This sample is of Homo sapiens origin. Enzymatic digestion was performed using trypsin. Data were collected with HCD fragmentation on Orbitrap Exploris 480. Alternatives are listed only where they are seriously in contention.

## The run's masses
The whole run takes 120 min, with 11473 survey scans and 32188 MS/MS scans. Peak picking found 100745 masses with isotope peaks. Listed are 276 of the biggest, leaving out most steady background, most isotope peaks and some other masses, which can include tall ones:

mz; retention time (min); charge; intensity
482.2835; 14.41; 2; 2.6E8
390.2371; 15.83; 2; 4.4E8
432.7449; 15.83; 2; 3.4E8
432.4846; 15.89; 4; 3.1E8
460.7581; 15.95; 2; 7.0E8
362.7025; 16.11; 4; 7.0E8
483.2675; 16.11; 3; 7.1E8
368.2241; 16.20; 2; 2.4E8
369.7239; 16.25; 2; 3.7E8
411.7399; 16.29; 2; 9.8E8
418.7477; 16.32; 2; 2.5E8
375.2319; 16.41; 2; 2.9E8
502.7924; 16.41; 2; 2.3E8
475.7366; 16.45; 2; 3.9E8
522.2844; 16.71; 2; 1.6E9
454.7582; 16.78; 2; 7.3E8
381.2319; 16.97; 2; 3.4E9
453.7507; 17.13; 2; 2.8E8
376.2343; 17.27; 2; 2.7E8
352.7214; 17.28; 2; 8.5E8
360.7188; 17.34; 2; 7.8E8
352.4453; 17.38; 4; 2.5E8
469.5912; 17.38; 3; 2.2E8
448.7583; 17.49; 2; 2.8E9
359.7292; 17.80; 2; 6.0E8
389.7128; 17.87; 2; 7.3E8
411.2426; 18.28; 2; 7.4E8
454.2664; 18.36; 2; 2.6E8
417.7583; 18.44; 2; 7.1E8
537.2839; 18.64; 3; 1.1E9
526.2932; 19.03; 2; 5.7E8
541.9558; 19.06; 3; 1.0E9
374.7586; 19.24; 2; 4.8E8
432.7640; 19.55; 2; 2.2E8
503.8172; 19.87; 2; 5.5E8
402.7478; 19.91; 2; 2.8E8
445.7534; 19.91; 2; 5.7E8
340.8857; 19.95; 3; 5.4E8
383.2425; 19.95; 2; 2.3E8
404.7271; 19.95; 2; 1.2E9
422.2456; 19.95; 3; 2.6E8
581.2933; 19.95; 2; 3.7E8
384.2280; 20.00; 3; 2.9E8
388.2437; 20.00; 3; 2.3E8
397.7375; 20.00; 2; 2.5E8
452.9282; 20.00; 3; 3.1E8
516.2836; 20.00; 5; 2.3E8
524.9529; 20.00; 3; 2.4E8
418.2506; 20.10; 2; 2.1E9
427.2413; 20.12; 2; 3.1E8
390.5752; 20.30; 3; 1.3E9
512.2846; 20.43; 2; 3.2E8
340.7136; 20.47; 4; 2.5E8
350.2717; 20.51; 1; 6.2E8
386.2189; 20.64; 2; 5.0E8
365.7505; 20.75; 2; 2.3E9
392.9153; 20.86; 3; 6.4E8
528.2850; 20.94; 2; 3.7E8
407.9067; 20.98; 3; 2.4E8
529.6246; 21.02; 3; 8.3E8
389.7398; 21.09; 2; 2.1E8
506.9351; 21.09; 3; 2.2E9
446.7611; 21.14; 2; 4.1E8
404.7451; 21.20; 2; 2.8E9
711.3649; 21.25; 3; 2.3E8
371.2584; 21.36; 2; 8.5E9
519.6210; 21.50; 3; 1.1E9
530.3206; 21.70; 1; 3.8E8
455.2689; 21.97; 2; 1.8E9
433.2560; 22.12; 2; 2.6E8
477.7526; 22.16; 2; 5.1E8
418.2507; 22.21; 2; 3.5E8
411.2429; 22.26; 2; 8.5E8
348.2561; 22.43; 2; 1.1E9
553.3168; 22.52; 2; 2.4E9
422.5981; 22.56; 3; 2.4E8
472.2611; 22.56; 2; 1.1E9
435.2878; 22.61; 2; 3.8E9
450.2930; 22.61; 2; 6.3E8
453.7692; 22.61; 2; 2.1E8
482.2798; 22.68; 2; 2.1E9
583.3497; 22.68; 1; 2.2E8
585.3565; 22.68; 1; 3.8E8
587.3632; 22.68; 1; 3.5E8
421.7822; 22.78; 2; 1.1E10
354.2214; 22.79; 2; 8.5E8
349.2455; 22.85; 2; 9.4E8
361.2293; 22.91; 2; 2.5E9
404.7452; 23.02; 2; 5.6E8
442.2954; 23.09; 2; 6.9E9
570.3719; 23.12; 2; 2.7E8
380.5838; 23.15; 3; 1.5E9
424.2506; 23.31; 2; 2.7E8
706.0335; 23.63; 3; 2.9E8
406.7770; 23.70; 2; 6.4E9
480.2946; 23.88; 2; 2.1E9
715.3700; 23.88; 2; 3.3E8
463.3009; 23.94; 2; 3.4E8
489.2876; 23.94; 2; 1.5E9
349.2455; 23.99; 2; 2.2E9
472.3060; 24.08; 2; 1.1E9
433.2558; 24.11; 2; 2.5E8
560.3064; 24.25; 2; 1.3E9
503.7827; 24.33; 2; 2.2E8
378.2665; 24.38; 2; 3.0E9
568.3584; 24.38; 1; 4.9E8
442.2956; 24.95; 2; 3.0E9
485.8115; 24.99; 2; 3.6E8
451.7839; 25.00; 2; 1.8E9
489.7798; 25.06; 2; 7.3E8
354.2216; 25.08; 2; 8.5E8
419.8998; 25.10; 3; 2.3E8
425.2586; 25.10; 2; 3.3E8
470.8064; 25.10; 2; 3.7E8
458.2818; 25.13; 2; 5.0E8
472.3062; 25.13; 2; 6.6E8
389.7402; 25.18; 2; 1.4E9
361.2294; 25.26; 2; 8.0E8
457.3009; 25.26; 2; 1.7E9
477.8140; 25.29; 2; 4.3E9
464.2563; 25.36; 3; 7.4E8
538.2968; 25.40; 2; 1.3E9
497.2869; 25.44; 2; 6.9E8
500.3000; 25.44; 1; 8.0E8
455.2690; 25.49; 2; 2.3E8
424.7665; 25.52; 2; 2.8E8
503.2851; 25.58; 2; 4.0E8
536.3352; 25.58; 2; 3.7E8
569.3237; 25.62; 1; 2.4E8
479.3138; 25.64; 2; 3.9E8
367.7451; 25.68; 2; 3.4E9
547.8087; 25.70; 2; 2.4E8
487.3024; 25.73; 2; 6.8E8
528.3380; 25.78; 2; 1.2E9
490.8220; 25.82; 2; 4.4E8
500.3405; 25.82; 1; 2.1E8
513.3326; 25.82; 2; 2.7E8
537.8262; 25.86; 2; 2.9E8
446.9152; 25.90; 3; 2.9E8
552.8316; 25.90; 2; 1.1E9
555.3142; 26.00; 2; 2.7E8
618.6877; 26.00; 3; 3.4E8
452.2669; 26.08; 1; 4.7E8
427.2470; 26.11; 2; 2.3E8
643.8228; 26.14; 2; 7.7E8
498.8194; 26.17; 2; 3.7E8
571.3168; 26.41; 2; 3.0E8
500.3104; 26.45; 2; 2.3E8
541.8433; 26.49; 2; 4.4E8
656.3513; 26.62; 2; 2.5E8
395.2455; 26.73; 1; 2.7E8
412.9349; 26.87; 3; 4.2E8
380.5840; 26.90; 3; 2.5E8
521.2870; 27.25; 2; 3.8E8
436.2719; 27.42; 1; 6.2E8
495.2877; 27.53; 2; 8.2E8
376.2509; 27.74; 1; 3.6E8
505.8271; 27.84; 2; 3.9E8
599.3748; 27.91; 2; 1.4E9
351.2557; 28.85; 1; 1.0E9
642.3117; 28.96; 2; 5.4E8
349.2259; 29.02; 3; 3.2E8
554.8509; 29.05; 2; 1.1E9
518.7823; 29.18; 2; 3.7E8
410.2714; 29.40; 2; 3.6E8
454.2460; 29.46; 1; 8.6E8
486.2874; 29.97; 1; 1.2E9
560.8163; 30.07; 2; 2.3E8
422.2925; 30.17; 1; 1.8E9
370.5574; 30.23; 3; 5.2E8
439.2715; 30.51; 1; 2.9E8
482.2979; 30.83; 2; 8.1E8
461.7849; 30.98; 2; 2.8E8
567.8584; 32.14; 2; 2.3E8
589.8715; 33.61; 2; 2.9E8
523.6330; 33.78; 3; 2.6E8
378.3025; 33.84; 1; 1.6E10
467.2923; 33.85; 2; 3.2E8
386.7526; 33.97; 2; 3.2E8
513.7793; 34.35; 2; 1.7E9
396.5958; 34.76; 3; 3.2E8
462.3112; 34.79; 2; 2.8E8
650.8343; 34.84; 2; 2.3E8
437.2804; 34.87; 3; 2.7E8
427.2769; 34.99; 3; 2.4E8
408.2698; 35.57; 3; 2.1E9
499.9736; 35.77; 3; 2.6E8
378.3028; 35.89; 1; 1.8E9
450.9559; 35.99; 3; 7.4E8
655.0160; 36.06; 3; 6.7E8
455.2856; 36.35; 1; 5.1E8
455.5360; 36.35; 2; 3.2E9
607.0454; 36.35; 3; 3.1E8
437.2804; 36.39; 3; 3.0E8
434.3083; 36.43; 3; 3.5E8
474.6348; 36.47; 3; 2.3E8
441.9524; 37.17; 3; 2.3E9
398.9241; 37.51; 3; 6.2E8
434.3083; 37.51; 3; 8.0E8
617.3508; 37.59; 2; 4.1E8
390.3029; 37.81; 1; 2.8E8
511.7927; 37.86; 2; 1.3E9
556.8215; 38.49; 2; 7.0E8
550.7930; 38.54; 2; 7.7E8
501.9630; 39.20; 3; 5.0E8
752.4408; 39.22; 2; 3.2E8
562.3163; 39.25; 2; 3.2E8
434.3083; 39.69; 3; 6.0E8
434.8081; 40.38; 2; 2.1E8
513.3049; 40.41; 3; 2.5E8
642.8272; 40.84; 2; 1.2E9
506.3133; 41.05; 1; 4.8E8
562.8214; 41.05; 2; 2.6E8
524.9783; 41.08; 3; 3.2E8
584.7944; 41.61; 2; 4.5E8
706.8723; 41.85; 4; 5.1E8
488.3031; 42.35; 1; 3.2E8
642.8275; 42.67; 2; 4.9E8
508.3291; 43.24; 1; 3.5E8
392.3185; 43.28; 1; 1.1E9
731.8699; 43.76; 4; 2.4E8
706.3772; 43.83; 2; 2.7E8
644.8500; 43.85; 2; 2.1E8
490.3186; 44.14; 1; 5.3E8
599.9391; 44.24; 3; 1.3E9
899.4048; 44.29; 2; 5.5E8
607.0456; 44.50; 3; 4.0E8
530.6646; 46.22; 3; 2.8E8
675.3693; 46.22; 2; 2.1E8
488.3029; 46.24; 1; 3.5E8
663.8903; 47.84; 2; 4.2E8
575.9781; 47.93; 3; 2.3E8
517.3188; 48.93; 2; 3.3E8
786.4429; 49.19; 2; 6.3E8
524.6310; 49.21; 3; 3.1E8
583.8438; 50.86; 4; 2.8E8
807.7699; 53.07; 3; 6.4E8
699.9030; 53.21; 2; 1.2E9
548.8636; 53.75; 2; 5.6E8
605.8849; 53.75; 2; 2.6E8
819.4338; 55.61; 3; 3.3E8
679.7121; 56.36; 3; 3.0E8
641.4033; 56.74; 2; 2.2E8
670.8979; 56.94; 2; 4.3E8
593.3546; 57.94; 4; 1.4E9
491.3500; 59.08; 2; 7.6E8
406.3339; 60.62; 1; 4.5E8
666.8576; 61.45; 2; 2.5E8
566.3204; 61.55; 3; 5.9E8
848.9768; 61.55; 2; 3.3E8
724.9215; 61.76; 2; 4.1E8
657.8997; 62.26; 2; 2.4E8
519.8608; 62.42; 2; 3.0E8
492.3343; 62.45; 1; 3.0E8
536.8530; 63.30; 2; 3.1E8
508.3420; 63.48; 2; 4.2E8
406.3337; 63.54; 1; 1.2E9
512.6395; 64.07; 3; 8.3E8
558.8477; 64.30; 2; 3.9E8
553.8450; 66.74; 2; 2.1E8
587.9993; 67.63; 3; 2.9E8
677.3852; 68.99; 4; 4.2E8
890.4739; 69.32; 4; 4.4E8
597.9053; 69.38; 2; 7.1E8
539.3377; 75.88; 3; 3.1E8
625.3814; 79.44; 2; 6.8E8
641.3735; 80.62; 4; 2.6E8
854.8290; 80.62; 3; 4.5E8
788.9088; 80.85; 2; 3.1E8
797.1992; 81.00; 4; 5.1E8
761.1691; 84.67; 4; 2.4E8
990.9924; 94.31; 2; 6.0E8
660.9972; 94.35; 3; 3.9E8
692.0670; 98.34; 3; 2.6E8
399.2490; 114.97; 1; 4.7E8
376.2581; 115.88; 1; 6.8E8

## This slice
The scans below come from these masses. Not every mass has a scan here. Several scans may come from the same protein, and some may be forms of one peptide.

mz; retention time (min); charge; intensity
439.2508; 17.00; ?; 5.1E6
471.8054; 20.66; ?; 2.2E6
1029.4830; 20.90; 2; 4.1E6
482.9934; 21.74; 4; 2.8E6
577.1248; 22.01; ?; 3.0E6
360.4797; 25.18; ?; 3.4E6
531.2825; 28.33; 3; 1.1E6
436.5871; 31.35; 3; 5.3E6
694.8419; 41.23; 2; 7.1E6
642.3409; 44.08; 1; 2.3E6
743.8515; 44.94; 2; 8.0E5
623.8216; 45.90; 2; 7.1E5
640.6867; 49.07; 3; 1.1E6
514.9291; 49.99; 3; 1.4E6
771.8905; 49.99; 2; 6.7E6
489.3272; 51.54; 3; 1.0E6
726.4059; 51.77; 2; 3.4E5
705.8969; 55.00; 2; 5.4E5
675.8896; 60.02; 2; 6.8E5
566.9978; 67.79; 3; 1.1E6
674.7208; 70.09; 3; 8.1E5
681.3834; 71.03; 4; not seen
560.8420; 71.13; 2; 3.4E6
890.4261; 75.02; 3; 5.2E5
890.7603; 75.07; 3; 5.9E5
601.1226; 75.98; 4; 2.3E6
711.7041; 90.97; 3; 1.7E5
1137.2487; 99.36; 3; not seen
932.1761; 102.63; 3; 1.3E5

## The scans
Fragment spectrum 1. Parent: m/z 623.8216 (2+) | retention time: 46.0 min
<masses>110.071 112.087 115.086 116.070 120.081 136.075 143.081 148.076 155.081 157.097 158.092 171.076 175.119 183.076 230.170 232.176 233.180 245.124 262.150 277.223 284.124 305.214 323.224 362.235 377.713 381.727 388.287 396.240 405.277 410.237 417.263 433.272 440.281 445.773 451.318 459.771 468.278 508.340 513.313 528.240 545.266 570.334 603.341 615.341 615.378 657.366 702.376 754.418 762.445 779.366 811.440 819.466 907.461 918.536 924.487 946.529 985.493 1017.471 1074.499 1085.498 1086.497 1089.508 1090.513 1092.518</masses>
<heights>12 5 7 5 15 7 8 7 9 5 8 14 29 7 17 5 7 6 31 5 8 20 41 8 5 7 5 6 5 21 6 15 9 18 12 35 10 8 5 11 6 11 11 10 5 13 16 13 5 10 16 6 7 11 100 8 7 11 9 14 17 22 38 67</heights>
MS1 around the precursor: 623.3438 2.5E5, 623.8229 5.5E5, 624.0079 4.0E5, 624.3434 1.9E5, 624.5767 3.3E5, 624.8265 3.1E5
Proposed sequence: [TMTpro]-YFSPGESR 98%
Protein: Supervillin (SVIL, O95425)
Peak labels:
175.119 → y1 +R
262.150 → y2 +S
545.266 → y5 +PGE
779.366 → y7 +FS
468.278 → b1 +[TMTpro]-Y
615.341 → b2 +F
702.376 → b3 +S
985.493 → b6 +PGE
158.092 → y1-NH3
245.124 → y2-NH3
528.240 → y5-NH3
440.281 → a1
112.087 → R-NH3 immonium
120.081 → F immonium
136.075 → Y immonium
305.214 → whole tag

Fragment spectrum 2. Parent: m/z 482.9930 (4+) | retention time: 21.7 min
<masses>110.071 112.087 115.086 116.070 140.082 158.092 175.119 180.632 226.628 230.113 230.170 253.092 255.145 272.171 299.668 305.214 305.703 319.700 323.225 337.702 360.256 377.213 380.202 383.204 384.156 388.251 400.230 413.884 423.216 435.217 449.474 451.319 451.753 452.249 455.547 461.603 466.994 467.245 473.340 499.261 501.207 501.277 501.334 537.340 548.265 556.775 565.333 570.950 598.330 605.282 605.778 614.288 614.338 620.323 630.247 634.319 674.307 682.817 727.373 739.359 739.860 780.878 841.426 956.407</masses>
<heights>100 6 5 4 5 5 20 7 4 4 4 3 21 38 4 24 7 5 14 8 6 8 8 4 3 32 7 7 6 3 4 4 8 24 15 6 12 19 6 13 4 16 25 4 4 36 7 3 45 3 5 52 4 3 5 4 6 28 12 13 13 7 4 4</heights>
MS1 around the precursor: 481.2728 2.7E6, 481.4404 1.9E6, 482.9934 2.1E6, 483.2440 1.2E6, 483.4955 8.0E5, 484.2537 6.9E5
Proposed sequence: [TMTpro]-M[Oxidation]LHDN[Deamidated]RNEPTQPR 90%; else [TMTpro]-M[Oxidation]LHDNRN[Deamidated]EPTQPR 5%
The fragments leave the site open.
Protein: PDZ and LIM domain protein 3 (PDLIM3, Q53GG5)
Peak labels (first sequence):
175.119 → y1 +R
272.171 → y2 +P
400.230 → y3 +Q
501.277 → y4 +T
598.330 → y5 +P
299.668 → y5++
727.373 → y6 +E
499.261 → y8++ +RN
556.775 → y9++ +N[Deamidated]
614.288 → y10++ +D
682.817 → y11++ +H
455.547 → y11+++
739.359 → y12++ +L
452.249 → b1 +[TMTpro]-M[Oxidation]
565.333 → b2 +L
158.092 → y1-NH3
255.145 → y2-NH3
383.204 → y3-NH3
548.265 → y9-NH3++
605.282 → y10-H2O++
605.778 → y10-NH3++
674.307 → y11-NH3++
501.334 → b2-CH4SO
537.340 → a2
466.994 → p-CH4SO++++
230.113 → int TQ
253.092 → int HD
501.207 → int DN[Deamidated]RN
110.071 → H immonium
112.087 → R-NH3 immonium
305.214 → whole tag
467.245 → p-CH4SO++++ 13C
739.860 → y12++ 13C

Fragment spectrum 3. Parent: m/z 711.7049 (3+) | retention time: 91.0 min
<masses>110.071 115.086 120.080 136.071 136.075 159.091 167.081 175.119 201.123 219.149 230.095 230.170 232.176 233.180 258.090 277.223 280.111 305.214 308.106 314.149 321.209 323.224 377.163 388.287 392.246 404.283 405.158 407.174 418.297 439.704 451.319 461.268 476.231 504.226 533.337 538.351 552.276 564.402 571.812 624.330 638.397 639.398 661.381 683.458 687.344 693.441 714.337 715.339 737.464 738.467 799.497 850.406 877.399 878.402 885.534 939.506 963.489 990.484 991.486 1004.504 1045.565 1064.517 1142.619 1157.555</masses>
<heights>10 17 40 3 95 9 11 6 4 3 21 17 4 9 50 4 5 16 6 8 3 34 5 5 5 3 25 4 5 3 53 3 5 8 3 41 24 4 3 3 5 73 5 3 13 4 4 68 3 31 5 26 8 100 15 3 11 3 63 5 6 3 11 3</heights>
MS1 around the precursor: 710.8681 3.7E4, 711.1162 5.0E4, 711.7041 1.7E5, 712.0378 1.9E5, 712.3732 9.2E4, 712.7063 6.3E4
Proposed sequence: [TMTpro]-SC[Carbamidomethyl]YYLPC[Carbamidomethyl]FVTSK[TMTpro] 99%
Protein: Metalloproteinase inhibitor 3 (TIMP3, P35625)
Peak labels:
451.319 → y1 +K[TMTpro]
538.351 → y2 +S
639.398 → y3 +T
738.467 → y4 +V
885.534 → y5 +F
1045.565 → y6 +C[Carbamidomethyl]
1142.619 → y7 +P
571.812 → y7++
392.246 → b1 +[TMTpro]-S
552.276 → b2 +C[Carbamidomethyl]
715.339 → b3 +Y
878.402 → b4 +Y
991.486 → b5 +L
687.344 → a3
850.406 → a4
963.489 → a5
201.123 → int VT
230.095 → int PC[Carbamidomethyl]-CO
258.090 → int PC[Carbamidomethyl]
280.111 → int C[Carbamidomethyl]F-CO
308.106 → int C[Carbamidomethyl]F
405.158 → int PC[Carbamidomethyl]F
407.174 → int C[Carbamidomethyl]FV
504.226 → int PC[Carbamidomethyl]FV
120.080 → F immonium
136.075 → Y immonium
305.214 → whole tag

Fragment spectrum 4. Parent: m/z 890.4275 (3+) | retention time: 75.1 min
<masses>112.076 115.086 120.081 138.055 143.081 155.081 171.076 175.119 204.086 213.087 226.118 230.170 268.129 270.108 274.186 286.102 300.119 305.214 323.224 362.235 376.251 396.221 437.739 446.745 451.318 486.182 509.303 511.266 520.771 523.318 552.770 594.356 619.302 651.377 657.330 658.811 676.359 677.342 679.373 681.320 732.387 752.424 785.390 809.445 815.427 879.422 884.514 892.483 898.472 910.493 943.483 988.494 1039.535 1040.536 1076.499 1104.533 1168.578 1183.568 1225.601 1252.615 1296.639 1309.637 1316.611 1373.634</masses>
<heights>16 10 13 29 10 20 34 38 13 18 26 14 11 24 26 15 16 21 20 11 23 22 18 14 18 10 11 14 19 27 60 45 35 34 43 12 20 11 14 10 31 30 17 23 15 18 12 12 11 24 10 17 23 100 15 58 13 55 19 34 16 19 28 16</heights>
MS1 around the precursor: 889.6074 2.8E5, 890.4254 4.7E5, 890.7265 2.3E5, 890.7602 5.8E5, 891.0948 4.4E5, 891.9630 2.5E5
Proposed sequence: [TMTpro]-AFAGTGTEEGAGPDPQM[Oxidation]LSEEVR 99%
Protein: Apolipoprotein A-V (APOA5, Q6Q788)
Peak labels:
175.119 → y1 +R
274.186 → y2 +V
619.302 → y5 +SEE
732.387 → y6 +L
879.422 → y7 +M[Oxidation]
1104.533 → y9 +PQ
552.770 → y9++
1316.611 → y11 +PD
658.811 → y11++
1373.634 → y12 +G
376.251 → b1 +[TMTpro]-A
523.318 → b2 +F
594.356 → b3 +A
651.377 → b4 +G
752.424 → b5 +T
809.445 → b6 +G
910.493 → b7 +T
1039.535 → b8 +E
1168.578 → b9 +E
1225.601 → b10 +G
1296.639 → b11 +A
815.427 → y7-CH4SO
943.483 → y8-CH4SO
1040.536 → y9-CH4SO
520.771 → y9-CH4SO++
1252.615 → y11-CH4SO
1309.637 → y12-CH4SO
892.483 → b7-H2O
155.081 → int GP
213.087 → int PD
226.118 → int PQ
270.108 → int GPD
120.081 → F immonium
305.214 → whole tag

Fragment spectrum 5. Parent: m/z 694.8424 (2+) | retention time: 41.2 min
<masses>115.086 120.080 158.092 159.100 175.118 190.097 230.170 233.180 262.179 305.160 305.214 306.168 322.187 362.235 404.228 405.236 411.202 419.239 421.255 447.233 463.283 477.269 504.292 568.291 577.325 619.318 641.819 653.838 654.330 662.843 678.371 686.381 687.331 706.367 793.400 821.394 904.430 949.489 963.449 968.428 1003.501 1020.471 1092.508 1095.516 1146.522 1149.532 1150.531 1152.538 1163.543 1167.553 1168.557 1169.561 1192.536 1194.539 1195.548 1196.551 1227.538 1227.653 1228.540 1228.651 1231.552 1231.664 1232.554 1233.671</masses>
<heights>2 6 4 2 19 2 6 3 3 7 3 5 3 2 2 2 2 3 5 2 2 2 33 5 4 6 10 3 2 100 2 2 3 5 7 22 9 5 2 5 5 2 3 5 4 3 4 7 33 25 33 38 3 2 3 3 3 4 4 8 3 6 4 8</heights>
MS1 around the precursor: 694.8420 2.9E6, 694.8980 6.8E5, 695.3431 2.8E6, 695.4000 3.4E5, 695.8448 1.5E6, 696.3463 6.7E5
Proposed sequence: [TMTpro]-GTNEDM[Oxidation]VFR 99%
Protein: EGF-like repeat and discoidin I-like domain-containing protein 3 (EDIL3, O43854)
Peak labels:
175.118 → y1 +R
322.187 → y2 +F
421.255 → y3 +V
568.291 → y4 +M[Oxidation]
362.235 → b1 +[TMTpro]-G
463.283 → b2 +T
577.325 → b3 +N
706.367 → b4 +E
821.394 → b5 +D
968.428 → b6 +M[Oxidation]
158.092 → y1-NH3
305.160 → y2-NH3
404.228 → y3-NH3
504.292 → y4-CH4SO
619.318 → y5-CH4SO
963.449 → y8-CH4SO
904.430 → b6-CH4SO
1003.501 → b7-CH4SO
1196.551 → b8-H2O
678.371 → a4
793.400 → a5
662.843 → p-CH4SO++
120.080 → F immonium
305.214 → whole tag

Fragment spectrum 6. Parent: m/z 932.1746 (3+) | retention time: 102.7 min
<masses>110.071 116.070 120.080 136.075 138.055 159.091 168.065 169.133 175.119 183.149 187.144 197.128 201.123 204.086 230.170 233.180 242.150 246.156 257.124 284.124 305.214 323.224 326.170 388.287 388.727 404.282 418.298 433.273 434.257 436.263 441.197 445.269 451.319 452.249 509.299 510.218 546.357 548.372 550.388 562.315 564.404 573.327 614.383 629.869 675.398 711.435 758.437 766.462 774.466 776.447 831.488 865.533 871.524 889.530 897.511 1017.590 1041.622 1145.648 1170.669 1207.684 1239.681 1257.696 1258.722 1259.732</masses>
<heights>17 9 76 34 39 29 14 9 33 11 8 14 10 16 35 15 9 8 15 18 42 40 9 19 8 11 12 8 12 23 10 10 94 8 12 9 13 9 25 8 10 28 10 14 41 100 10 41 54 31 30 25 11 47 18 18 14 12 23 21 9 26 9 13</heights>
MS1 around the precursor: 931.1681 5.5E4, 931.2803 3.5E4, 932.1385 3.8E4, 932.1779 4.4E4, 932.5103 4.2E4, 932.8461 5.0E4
Proposed sequence: [TMTpro]-EQIVGPLESPVEDSLWPYK[TMTpro] 99%
Protein: Deoxynucleoside triphosphate triphosphohydrolase SAMHD1 (SAMHD1, Q9Y3Z3)
Peak labels:
451.319 → y1 +K[TMTpro]
614.383 → y2 +Y
711.435 → y3 +P
897.511 → y4 +W
434.257 → b1 +[TMTpro]-E
562.315 → b2 +Q
675.398 → b3 +I
774.466 → b4 +V
831.488 → b5 +G
1041.622 → b7 +PL
1170.669 → b8 +E
1257.696 → b9 +S
1239.681 → b9-H2O
326.170 → int PVE
441.197 → int PVED
136.075 → Y immonium
159.091 → W immonium
305.214 → whole tag

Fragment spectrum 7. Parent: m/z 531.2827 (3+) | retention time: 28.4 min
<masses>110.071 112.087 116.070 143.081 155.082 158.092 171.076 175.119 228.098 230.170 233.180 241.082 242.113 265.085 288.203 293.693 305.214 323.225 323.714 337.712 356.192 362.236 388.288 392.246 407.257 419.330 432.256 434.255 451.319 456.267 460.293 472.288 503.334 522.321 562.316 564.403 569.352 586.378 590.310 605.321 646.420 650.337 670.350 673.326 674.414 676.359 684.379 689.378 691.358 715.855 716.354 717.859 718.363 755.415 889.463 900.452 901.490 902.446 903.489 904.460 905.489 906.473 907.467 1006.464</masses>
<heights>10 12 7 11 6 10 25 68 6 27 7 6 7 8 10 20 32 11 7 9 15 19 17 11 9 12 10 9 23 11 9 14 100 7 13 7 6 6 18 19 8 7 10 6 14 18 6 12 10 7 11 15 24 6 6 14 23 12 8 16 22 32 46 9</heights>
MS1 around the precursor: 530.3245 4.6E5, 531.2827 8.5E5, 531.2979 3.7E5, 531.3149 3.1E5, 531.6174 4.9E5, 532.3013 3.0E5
Proposed sequence: [TMTpro]-EQEEADIAARR 99%
Protein: Sorbin and SH3 domain-containing protein 1 (SORBS1, Q9BX66)
Peak labels:
175.119 → y1 +R
586.378 → y5
293.693 → y5++
901.490 → y8 +EAD
434.255 → b1 +[TMTpro]-E
562.316 → b2 +Q
691.358 → b3 +E
1006.464 → b6 +EAD
158.092 → y1-NH3
456.267 → y4-NH3
569.352 → y5-NH3
684.379 → y6-NH3
755.415 → y7-NH3
112.087 → R-NH3 immonium
305.214 → whole tag

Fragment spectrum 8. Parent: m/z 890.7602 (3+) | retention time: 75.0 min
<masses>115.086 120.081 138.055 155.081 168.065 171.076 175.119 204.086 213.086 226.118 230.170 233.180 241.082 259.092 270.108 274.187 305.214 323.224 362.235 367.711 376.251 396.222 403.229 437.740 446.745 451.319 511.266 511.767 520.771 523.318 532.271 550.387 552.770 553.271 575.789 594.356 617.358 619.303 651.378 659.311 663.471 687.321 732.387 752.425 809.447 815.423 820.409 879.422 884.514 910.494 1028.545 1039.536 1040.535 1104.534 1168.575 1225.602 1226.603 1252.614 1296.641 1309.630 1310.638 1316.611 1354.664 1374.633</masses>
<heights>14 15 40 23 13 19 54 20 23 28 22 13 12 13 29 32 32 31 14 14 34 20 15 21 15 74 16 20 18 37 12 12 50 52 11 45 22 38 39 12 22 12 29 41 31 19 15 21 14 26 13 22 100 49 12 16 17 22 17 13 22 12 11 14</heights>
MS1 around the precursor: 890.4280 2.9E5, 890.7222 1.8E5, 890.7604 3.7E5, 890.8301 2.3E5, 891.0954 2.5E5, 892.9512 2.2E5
Proposed sequence: [TMTpro]-AFAGTGTEEGAGPDPQM[Oxidation]LSEEVR at M+1 95%
Protein: Apolipoprotein A-V (APOA5, Q6Q788)
Peak labels:
175.119 → y1 +R
274.187 → y2 +V
403.229 → y3 +E
532.271 → y4 +E
619.303 → y5 +S
732.387 → y6 +L
879.422 → y7 +M[Oxidation]
1104.534 → y9 +PQ
552.770 → y9++
1316.611 → y11 +PD
687.321 → y12++ +G
376.251 → b1 +[TMTpro]-A
523.318 → b2 +F
594.356 → b3 +A
651.378 → b4 +G
752.425 → b5 +T
809.447 → b6 +G
910.494 → b7 +T
1039.536 → b8 +E
1168.575 → b9 +E
1225.602 → b10 +G
1296.641 → b11 +A
815.423 → y7-CH4SO
1040.535 → y9-CH4SO
520.771 → y9-CH4SO++
1252.614 → y11-CH4SO
1309.630 → y12-CH4SO
155.081 → int GP
213.086 → int PD
226.118 → int PQ
241.082 → int EE-H2O
259.092 → int EE
270.108 → int GPD
120.081 → F immonium
305.214 → whole tag
553.271 → y9++ 13C
1226.603 → b10 13C
1310.638 → y12-CH4SO 13C

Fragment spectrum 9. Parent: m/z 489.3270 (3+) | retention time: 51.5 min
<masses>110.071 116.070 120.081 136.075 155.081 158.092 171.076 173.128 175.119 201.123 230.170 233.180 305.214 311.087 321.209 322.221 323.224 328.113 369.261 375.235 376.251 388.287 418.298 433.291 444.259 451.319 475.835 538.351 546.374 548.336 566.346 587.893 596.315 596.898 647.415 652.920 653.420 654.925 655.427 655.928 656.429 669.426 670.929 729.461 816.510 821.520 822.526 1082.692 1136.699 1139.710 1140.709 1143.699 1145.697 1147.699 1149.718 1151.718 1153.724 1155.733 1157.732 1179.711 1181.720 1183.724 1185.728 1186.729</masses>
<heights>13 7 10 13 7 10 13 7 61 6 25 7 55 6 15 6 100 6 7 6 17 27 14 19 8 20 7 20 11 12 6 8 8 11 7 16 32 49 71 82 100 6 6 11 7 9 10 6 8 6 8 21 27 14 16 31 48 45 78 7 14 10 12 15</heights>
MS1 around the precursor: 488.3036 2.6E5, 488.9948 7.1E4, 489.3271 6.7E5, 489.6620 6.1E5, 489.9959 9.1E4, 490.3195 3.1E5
Proposed sequence: [TMTpro]-K[TMTpro]QLITVR 90%
Protein: Supervillin (SVIL, O95425)
Peak labels:
175.119 → y1 +R
375.235 → y3 +TV
729.461 → y6 +QLI
369.261 → b1++ +[TMTpro]-K[TMTpro]
433.291 → b2++ +Q
546.374 → b4++ +LI
596.898 → b5++ +T
158.092 → y1-NH3
587.893 → b5-H2O++
305.214 → whole tag

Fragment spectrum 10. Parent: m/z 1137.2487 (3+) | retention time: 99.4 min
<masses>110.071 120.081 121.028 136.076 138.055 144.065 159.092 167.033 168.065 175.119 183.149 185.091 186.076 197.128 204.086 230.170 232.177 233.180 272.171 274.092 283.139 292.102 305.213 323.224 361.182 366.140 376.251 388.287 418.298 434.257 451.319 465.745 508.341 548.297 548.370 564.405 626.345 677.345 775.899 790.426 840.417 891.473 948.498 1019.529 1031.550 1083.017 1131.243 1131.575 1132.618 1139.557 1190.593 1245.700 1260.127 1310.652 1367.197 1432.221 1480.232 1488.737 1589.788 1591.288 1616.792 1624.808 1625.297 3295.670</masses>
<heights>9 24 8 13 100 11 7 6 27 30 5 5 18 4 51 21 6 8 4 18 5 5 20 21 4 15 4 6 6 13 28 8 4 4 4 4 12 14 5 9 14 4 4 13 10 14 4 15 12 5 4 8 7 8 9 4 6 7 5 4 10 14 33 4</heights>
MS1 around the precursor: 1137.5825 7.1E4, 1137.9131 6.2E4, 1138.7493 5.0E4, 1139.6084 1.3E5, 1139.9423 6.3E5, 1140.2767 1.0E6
Proposed sequence: [TMTpro]-ENEITGALLPC[Carbamidomethyl]LDESRFENLGVSSLGER 99%
Protein: Deoxynucleoside triphosphate triphosphohydrolase SAMHD1 (SAMHD1, Q9Y3Z3)
Peak labels:
175.119 → y1 +R
361.182 → y3 +GE
1031.550 → y10
775.899 → y14++
840.417 → y15++ +E
1083.017 → y19++
1139.557 → y20++ +L
1260.127 → y23++ +GAL
1310.652 → y24++ +T
1367.197 → y25++ +I
1488.737 → y27++ +NE
434.257 → b1 +[TMTpro]-E
548.297 → b2 +N
677.345 → b3 +E
790.426 → b4 +I
891.473 → b5 +T
948.498 → b6 +G
1019.529 → b7 +A
1132.618 → b8 +L
1245.700 → b9 +L
1480.232 → y27-NH3++
1131.243 → p-H2O+++
1131.575 → p-NH3+++
120.081 → F immonium
305.213 → whole tag

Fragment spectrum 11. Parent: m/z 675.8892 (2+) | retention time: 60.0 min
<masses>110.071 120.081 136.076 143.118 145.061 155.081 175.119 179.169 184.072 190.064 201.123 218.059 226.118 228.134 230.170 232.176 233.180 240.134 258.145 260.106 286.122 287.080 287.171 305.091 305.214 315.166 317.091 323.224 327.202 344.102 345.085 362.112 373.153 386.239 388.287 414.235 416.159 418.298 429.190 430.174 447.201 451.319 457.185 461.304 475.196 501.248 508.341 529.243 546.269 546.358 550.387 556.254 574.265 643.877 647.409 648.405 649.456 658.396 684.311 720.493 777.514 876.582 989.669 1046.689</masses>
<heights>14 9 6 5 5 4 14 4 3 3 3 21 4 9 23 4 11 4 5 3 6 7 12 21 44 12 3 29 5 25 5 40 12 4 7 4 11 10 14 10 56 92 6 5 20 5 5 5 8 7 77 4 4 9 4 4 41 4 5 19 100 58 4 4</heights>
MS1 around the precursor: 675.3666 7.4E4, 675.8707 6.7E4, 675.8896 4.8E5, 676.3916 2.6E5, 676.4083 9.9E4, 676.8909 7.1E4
Proposed sequence: C[Carbamidomethyl]GSGIVGAVVK[TMTpro] 99%
Protein: PDZ and LIM domain protein 3 (PDLIM3, Q53GG5)
Peak labels:
451.319 → y1 +K[TMTpro]
550.387 → y2 +V
649.456 → y3 +V
720.493 → y4 +A
777.514 → y5 +G
876.582 → y6 +V
989.669 → y7 +I
1046.689 → y8 +G
218.059 → b2 +C[Carbamidomethyl]G
305.091 → b3 +S
362.112 → b4 +G
475.196 → b5 +I
574.265 → b6 +V
287.080 → b3-H2O
344.102 → b4-H2O
457.185 → b5-H2O
556.254 → b6-H2O
684.311 → b8-H2O
190.064 → a2
447.201 → a5
546.269 → a6
145.061 → int GS
228.134 → int VGA
240.134 → int SGI-H2O
258.145 → int SGI
315.166 → int GSGI
327.202 → int GIVG
305.214 → whole tag

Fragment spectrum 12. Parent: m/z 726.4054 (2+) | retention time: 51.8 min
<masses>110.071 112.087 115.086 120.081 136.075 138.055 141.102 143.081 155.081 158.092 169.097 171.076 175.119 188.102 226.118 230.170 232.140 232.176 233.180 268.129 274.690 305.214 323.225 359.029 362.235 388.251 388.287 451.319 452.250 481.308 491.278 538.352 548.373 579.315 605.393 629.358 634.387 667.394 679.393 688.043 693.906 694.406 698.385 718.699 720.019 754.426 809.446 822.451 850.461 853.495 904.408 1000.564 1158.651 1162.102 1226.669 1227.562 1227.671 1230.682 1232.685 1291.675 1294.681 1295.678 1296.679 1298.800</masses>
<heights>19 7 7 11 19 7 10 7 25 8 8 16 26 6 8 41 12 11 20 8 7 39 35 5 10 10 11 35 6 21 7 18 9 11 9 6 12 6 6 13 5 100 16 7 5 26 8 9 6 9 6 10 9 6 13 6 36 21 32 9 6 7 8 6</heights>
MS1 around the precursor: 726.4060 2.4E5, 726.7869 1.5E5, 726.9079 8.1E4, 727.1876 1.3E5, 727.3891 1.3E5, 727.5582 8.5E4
Proposed sequence: [TMTpro]-M[Oxidation]FVSESK[TMTpro] 90%
Protein: Protein XRP2 (RP2, O75695)
Peak labels:
451.319 → y1 +K[TMTpro]
538.352 → y2 +S
667.394 → y3 +E
754.426 → y4 +S
853.495 → y5 +V
1000.564 → y6 +F
452.250 → b1 +[TMTpro]-M[Oxidation]
698.385 → b3 +FV
634.387 → b3-CH4SO
850.461 → b5-CH4SO
694.406 → p-CH4SO++
120.081 → F immonium
305.214 → whole tag

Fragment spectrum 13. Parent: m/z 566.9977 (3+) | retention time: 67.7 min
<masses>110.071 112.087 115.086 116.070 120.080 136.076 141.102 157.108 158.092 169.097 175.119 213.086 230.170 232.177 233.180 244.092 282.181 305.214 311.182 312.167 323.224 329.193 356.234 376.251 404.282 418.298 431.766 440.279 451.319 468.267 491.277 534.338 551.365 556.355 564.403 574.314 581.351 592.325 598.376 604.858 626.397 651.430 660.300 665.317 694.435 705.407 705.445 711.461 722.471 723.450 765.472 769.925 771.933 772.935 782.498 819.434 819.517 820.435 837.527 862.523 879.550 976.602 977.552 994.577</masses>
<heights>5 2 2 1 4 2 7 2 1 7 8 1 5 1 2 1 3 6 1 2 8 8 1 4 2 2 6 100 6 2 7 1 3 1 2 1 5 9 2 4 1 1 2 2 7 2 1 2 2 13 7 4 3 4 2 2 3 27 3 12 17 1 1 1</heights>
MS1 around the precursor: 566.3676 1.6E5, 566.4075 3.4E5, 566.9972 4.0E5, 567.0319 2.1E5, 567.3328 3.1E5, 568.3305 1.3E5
Proposed sequence: [TMTpro]-ADTLDPALLRPGR 99%
Protein: 26S proteasome regulatory subunit 6B (PSMC4, P43686)
Peak labels:
175.119 → y1 +R
329.193 → y3 +PG
598.376 → y5 +LR
711.461 → y6 +L
356.234 → y6++
782.498 → y7 +A
879.550 → y8 +P
440.279 → y8++
994.577 → y9 +D
604.858 → y11++ +TL
376.251 → b1 +[TMTpro]-A
491.277 → b2 +D
592.325 → b3 +T
705.407 → b4 +L
820.435 → b5 +D
157.108 → y1-H2O
158.092 → y1-NH3
311.182 → y3-H2O
312.167 → y3-NH3
468.267 → y4-NH3
581.351 → y5-NH3
694.435 → y6-NH3
765.472 → y7-NH3
862.523 → y8-NH3
431.766 → y8-NH3++
977.552 → y9-NH3
574.314 → b3-H2O
141.102 → int PA-CO
169.097 → int PA
213.086 → int DP
282.181 → int PAL
551.365 → int PALLR
112.087 → R-NH3 immonium
305.214 → whole tag

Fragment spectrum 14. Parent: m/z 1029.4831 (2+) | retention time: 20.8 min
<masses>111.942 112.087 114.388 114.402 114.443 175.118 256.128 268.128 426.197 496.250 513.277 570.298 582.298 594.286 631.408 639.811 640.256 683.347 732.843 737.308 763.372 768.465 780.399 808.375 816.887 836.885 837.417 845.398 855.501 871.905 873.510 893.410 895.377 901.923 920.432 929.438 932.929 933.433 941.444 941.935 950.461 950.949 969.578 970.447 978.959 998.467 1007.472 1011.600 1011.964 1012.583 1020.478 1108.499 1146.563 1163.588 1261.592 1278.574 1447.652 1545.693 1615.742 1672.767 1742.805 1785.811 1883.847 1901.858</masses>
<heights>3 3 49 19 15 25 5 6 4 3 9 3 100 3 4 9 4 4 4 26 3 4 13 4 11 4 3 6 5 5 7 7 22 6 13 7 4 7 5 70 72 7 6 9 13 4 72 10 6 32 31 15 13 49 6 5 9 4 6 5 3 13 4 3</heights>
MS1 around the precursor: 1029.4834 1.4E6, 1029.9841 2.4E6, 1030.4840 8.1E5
Proposed sequence: unassigned

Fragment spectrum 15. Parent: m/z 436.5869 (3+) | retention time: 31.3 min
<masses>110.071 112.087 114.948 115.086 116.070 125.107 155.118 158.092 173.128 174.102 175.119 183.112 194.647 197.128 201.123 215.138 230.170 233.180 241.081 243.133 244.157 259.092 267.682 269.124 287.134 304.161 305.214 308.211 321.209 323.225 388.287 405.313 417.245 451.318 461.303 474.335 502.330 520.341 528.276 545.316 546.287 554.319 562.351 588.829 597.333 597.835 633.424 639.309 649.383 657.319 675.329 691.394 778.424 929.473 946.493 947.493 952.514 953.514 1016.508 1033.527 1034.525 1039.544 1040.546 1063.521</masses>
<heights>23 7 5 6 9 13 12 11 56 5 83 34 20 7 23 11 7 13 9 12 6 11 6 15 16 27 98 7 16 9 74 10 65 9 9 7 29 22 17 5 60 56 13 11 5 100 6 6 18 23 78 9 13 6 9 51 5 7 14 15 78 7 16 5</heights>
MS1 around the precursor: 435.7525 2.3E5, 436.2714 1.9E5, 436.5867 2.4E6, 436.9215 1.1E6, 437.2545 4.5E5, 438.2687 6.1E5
Proposed sequence: LSK[TMTpro]EEIER 99%
Protein: Heat shock 70 kDa protein 1A (HSPA1A, P0DMV8) (or a close relative)
Peak labels:
175.119 → y1 +R
304.161 → y2 +E
417.245 → y3 +I
546.287 → y4 +E
675.329 → y5 +E
554.319 → y6++ +K[TMTpro]
597.835 → y7++ +S
201.123 → b2 +LS
633.424 → b3 +K[TMTpro]
158.092 → y1-NH3
287.134 → y2-NH3
528.276 → y4-H2O
657.319 → y5-H2O
545.316 → y6-H2O++
588.829 → y7-H2O++
183.112 → b2-H2O
308.211 → b3-H2O++
173.128 → a2
215.138 → int EI-CO
241.081 → int EE-H2O
243.133 → int EI
259.092 → int EE
502.330 → int SK[TMTpro]-H2O
520.341 → int SK[TMTpro]
562.351 → int K[TMTpro]E
649.383 → int SK[TMTpro]E
691.394 → int K[TMTpro]EE
778.424 → int SK[TMTpro]EE
112.087 → R-NH3 immonium
305.214 → whole tag

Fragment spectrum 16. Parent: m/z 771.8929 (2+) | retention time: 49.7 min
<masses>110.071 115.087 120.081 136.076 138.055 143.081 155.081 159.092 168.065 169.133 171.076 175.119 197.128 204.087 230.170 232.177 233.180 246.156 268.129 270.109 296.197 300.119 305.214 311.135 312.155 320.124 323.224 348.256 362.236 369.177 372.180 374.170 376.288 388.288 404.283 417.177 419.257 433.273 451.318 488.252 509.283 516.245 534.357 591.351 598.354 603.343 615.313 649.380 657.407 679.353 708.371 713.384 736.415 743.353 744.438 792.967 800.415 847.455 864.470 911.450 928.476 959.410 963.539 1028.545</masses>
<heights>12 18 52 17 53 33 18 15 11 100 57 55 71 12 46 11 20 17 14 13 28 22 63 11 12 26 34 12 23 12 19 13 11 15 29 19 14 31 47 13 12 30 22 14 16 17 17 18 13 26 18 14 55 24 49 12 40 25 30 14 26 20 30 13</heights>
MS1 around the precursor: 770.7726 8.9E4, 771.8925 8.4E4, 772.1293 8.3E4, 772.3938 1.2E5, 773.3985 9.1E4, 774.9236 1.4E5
Proposed sequence: FGDPVVQSDM[Oxidation]K[TMTpro] 99%
Protein: Heat shock 70 kDa protein 1A (HSPA1A, P0DMV8)
Peak labels:
451.318 → y1 +K[TMTpro]
598.354 → y2 +M[Oxidation]
713.384 → y3 +D
800.415 → y4 +S
928.476 → y5 +Q
320.124 → b3 +FGD
417.177 → b4 +P
516.245 → b5 +V
615.313 → b6 +V
534.357 → y2-CH4SO
649.380 → y3-CH4SO
736.415 → y4-CH4SO
864.470 → y5-CH4SO
911.450 → y5-NH3
963.539 → y6-CH4SO
488.252 → a5
120.081 → F immonium
305.214 → whole tag

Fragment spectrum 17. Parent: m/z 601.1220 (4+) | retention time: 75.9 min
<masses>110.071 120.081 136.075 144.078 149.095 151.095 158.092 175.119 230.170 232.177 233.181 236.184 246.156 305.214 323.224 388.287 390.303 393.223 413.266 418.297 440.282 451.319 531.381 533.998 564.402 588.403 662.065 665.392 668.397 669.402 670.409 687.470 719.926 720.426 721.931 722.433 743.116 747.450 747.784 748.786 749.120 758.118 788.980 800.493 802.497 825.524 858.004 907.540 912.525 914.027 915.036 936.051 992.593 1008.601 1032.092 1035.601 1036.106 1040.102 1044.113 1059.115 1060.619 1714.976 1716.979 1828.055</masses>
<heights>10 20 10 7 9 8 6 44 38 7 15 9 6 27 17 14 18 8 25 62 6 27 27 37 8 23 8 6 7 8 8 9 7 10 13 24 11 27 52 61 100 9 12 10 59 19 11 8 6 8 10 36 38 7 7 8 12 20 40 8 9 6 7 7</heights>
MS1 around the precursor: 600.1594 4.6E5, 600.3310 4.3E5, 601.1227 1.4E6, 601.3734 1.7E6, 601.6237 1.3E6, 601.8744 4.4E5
Proposed sequence: [TMTpro]-IIGVDINK[TMTpro]DK[TMTpro]FAR 99%
Protein: Alcohol dehydrogenase class-3 (ADH5, P11766)
Peak labels:
175.119 → y1 +R
246.156 → y2 +A
393.223 → y3 +F
825.524 → y4 +K[TMTpro]
413.266 → y4++
800.493 → y8++
533.998 → y8+++
858.004 → y9++ +D
907.540 → y10++ +V
936.051 → y11++ +G
992.593 → y12++ +I
662.065 → y12+++
418.297 → b1 +[TMTpro]-I
531.381 → b2 +I
588.403 → b3 +G
687.470 → b4 +V
802.497 → b5 +D
788.980 → b9++
158.092 → y1-NH3
390.303 → a1
120.081 → F immonium
305.214 → whole tag

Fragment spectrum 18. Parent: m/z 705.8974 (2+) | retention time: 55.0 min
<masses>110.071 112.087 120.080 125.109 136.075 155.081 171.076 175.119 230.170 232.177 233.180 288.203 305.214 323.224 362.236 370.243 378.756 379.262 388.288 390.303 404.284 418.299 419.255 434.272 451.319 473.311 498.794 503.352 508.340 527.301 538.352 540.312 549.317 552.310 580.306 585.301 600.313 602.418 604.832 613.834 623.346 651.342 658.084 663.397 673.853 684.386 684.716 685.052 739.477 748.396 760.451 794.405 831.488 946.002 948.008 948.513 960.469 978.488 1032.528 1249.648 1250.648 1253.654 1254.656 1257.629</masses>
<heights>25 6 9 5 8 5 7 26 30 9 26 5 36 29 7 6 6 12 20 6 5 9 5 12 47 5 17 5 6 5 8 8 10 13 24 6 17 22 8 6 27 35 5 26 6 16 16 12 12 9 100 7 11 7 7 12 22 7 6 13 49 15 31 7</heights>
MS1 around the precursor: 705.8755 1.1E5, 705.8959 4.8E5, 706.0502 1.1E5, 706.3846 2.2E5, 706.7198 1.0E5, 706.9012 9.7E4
Proposed sequence: [TMTpro]-GW[Dioxidation]APPDK[TMTpro] 90%
Protein: Metalloproteinase inhibitor 3 (TIMP3, P35625)
Peak labels:
451.319 → y1 +K[TMTpro]
663.397 → y3 +PD
760.451 → y4 +P
831.488 → y5 +A
362.236 → b1 +[TMTpro]-G
580.306 → b2 +W[Dioxidation]
651.342 → b3 +A
748.396 → b4 +P
960.469 → b6 +PD
549.317 → y2-NH3
1032.528 → y6-NH3
552.310 → a2
623.346 → a3
305.214 → whole tag

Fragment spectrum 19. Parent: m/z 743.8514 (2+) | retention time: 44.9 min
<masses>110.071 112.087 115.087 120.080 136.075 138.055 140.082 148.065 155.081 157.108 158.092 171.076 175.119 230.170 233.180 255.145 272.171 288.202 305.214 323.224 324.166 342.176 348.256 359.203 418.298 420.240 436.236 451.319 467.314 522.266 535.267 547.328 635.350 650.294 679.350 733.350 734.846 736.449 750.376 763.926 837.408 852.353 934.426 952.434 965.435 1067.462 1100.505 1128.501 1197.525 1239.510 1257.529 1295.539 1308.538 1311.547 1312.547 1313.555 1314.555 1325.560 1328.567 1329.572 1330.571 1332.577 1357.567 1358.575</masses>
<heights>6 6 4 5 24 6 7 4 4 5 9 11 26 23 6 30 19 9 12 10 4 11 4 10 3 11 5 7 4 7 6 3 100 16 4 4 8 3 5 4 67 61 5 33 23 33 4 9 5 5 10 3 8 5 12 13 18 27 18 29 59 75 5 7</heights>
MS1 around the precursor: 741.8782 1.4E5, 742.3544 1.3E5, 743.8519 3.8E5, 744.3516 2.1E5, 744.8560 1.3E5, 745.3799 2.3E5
Proposed sequence: [TMTpro]-DDDSDLYSPR 99%
Protein: Sorbin and SH3 domain-containing protein 1 (SORBS1, Q9BX66)
Peak labels:
175.119 → y1 +R
272.171 → y2 +P
359.203 → y3 +S
522.266 → y4 +Y
635.350 → y5 +L
750.376 → y6 +D
837.408 → y7 +S
952.434 → y8 +D
1067.462 → y9 +D
420.240 → b1 +[TMTpro]-D
535.267 → b2 +D
650.294 → b3 +D
852.353 → b5 +SD
965.435 → b6 +L
1128.501 → b7 +Y
157.108 → y1-H2O
158.092 → y1-NH3
255.145 → y2-NH3
342.176 → y3-NH3
733.350 → y6-NH3
934.426 → y8-H2O
1197.525 → b8-H2O
1100.505 → a7
734.846 → p-H2O++
112.087 → R-NH3 immonium
136.075 → Y immonium
305.214 → whole tag

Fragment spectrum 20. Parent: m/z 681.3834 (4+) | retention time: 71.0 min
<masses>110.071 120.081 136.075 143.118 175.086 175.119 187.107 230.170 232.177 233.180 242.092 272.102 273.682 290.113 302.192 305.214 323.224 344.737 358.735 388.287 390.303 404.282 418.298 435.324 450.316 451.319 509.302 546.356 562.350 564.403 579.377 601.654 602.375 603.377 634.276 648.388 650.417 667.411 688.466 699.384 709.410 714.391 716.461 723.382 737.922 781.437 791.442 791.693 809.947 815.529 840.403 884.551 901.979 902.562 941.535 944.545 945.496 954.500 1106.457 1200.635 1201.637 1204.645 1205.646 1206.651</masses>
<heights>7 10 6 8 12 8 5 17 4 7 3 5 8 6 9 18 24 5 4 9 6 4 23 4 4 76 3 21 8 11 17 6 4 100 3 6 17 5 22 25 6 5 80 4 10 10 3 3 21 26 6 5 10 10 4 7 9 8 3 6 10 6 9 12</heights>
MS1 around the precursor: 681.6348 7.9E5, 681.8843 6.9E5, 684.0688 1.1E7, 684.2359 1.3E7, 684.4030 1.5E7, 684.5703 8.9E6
Proposed sequence: [TMTpro]-QIGIDPPRGVLMYGPPGC[Carbamidomethyl]GK[TMTpro] at M+2 40%; else [TMTpro]-LANIVERYSSFPLDAILNARR 20%
More than one peptide fits the precursor and some of the fragments.
Protein: 26S proteasome regulatory subunit 6B (PSMC4, P43686), if the peptide is right
Peak labels (first sequence):
451.319 → y1 +K[TMTpro]
945.496 → y15++
546.356 → b2 +[TMTpro]-QI
603.377 → b3 +G
716.461 → b4 +I
688.466 → a4
136.075 → Y immonium
305.214 → whole tag

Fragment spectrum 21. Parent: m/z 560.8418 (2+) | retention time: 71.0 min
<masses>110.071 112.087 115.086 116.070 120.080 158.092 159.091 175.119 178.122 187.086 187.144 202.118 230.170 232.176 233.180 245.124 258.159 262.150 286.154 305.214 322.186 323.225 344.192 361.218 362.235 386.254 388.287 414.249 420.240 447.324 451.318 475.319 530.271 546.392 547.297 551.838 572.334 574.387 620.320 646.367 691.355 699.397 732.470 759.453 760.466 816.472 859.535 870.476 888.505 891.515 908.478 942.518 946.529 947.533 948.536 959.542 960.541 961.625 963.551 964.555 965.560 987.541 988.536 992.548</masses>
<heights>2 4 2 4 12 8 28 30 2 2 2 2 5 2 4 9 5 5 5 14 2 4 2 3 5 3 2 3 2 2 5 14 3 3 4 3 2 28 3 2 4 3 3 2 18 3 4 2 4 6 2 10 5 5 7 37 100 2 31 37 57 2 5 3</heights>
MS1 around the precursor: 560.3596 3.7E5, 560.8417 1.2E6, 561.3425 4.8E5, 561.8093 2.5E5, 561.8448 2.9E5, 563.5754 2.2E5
Proposed sequence: [TMTpro]-GLVWVSR 99%
Protein: Immunoglobulin heavy variable 3-74 (IGHV3-74, A0A0B4J1X5)
Peak labels:
175.119 → y1 +R
262.150 → y2 +S
361.218 → y3 +V
547.297 → y4 +W
646.367 → y5 +V
759.453 → y6 +L
362.235 → b1 +[TMTpro]-G
475.319 → b2 +L
574.387 → b3 +V
760.466 → b4 +W
859.535 → b5 +V
158.092 → y1-NH3
245.124 → y2-NH3
344.192 → y3-NH3
530.271 → y4-NH3
447.324 → a2
546.392 → a3
732.470 → a4
551.838 → p-H2O++
112.087 → R-NH3 immonium
159.091 → W immonium
305.214 → whole tag

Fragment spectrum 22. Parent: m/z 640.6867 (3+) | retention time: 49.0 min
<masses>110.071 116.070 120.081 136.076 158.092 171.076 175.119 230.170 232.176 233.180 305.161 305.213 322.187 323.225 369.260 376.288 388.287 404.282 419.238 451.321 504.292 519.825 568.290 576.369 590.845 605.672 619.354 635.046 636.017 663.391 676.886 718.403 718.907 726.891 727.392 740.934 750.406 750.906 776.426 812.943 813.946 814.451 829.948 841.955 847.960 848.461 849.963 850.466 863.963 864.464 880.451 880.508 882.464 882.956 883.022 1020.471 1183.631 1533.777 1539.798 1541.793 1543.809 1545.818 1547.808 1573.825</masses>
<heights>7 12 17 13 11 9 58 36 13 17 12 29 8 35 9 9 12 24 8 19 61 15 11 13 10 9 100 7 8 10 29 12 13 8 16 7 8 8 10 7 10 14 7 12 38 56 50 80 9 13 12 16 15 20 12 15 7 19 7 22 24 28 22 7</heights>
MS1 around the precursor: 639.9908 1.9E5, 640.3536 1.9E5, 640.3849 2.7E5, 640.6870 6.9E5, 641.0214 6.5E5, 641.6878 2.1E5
Against scan 5, the neutral mass is about 531.37 Da heavier. The peaks in common include that scan's y1, y2 and y4.
Proposed sequence: [TMTpro]-VK[TMTpro]GTNEDM[Oxidation]VFR 99%
Protein: EGF-like repeat and discoidin I-like domain-containing protein 3 (EDIL3, O43854)
Peak labels:
175.119 → y1 +R
322.187 → y2 +F
568.290 → y4 +M[Oxidation]V
404.282 → b1 +[TMTpro]-V
676.886 → b7++
750.406 → b8++ +M[Oxidation]
158.092 → y1-NH3
305.161 → y2-NH3
504.292 → y4-CH4SO
1020.471 → y9-CH4SO
864.464 → b10-H2O++
376.288 → a1
619.354 → p-CH4SO+++
120.081 → F immonium
305.213 → whole tag
750.906 → b8++ 13C

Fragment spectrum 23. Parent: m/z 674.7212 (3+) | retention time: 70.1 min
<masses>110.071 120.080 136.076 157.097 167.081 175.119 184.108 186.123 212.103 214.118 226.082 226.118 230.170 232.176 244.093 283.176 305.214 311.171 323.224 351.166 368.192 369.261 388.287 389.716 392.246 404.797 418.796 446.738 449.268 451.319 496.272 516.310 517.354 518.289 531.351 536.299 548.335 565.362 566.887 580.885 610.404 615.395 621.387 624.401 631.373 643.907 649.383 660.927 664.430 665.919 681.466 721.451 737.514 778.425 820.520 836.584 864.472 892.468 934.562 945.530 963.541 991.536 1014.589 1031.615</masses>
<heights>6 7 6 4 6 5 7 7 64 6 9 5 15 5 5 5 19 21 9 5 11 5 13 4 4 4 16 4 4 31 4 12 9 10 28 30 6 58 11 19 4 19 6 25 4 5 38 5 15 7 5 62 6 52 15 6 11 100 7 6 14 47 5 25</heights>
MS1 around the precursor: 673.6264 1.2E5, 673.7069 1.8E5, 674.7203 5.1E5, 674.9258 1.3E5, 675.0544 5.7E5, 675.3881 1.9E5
Proposed sequence: [TMTpro]-SGSLENVPNVGVNK[TMTpro] 99%
Protein: Biliverdin reductase A (BLVRA, P53004)
Peak labels:
451.319 → y1 +K[TMTpro]
565.362 → y2 +N
664.430 → y3 +V
721.451 → y4 +G
820.520 → y5 +V
934.562 → y6 +N
1031.615 → y7 +P
516.310 → y7++
392.246 → b1 +[TMTpro]-S
449.268 → b2 +G
536.299 → b3 +S
649.383 → b4 +L
778.425 → b5 +E
892.468 → b6 +N
991.536 → b7 +V
548.335 → y2-NH3
1014.589 → y7-NH3
518.289 → b3-H2O
631.373 → b4-H2O
621.387 → a4
864.472 → a6
963.541 → a7
157.097 → int VG
184.108 → int PN-CO
186.123 → int NV-CO
212.103 → int PN
214.118 → int NV
226.082 → int EN-H2O
244.093 → int EN
311.171 → int NVP
368.192 → int PNVG
305.214 → whole tag

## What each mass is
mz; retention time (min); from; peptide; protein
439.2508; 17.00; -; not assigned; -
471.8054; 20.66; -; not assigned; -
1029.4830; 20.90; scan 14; not assigned; -
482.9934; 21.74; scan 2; [TMTpro]-M[Oxidation]LHDN[Deamidated]RNEPTQPR (site uncertain); PDLIM3
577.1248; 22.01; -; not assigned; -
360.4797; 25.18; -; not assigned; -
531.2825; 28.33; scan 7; [TMTpro]-EQEEADIAARR; SORBS1
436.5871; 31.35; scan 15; LSK[TMTpro]EEIER; HSPA1A (or a close relative)
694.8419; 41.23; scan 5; [TMTpro]-GTNEDM[Oxidation]VFR; EDIL3
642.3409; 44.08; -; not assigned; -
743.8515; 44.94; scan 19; [TMTpro]-DDDSDLYSPR; SORBS1
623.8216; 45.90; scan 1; [TMTpro]-YFSPGESR; SVIL
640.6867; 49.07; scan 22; [TMTpro]-VK[TMTpro]GTNEDM[Oxidation]VFR; EDIL3
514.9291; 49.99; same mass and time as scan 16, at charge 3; FGDPVVQSDM[Oxidation]K[TMTpro]; HSPA1A
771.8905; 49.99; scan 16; FGDPVVQSDM[Oxidation]K[TMTpro]; HSPA1A
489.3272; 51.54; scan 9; [TMTpro]-K[TMTpro]QLITVR; SVIL
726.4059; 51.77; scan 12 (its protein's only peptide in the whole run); [TMTpro]-M[Oxidation]FVSESK[TMTpro]; RP2 (rests on one peptide)
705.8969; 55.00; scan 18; [TMTpro]-GW[Dioxidation]APPDK[TMTpro]; TIMP3
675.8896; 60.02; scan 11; C[Carbamidomethyl]GSGIVGAVVK[TMTpro]; PDLIM3
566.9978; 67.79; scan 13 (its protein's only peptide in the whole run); [TMTpro]-ADTLDPALLRPGR; PSMC4 (rests on one peptide)
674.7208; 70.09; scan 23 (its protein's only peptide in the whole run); [TMTpro]-SGSLENVPNVGVNK[TMTpro]; BLVRA (rests on one peptide)
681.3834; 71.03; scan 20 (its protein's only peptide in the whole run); [TMTpro]-QIGIDPPRGVLMYGPPGC[Carbamidomethyl]GK[TMTpro] at M+2 (only a guess); PSMC4, if the peptide is right (rests on one peptide)
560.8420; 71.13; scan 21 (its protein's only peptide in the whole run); [TMTpro]-GLVWVSR; IGHV3-74 (rests on one peptide)
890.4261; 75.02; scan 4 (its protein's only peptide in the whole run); [TMTpro]-AFAGTGTEEGAGPDPQM[Oxidation]LSEEVR; APOA5 (rests on one peptide)
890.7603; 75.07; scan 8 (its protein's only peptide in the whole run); [TMTpro]-AFAGTGTEEGAGPDPQM[Oxidation]LSEEVR at M+1; APOA5 (rests on one peptide)
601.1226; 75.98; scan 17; [TMTpro]-IIGVDINK[TMTpro]DK[TMTpro]FAR; ADH5
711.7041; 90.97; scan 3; [TMTpro]-SC[Carbamidomethyl]YYLPC[Carbamidomethyl]FVTSK[TMTpro]; TIMP3
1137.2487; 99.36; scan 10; [TMTpro]-ENEITGALLPC[Carbamidomethyl]LDESRFENLGVSSLGER; SAMHD1
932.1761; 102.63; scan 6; [TMTpro]-EQIVGPLESPVEDSLWPYK[TMTpro]; SAMHD1

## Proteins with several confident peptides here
- Scans 1 and 9: 2 peptides of Supervillin (SVIL, O95425). These scans cover residues 642-649 and 1188-1194 of its 2214 residues.
- Scans 2 and 11: 2 peptides of PDZ and LIM domain protein 3 (PDLIM3, Q53GG5). These scans cover residues 236-248 and 297-307 of its 364 residues.
- Scans 3 and 18: 2 peptides of Metalloproteinase inhibitor 3 (TIMP3, P35625). These scans cover residues 149-160 and 197-203 of its 211 residues.
- Scans 5 and 22: 2 peptides of EGF-like repeat and discoidin I-like domain-containing protein 3 (EDIL3, O43854). These scans cover residues 262-272 of its 480 residues.
- Scans 6 and 10: 2 peptides of Deoxynucleoside triphosphate triphosphohydrolase SAMHD1 (SAMHD1, Q9Y3Z3). These scans cover residues 70-97 and 270-288 of its 626 residues.
- Scans 7 and 19: 2 peptides of Sorbin and SH3 domain-containing protein 1 (SORBS1, Q9BX66). These scans cover residues 454-463 and 750-760 of its 1292 residues.
- Scans 15 and 16: 2 peptides of Heat shock 70 kDa protein 1A (HSPA1A, P0DMV8). These scans cover residues 78-88 and 510-517 of its 641 residues. 1 of the peptides could also come from a close relative.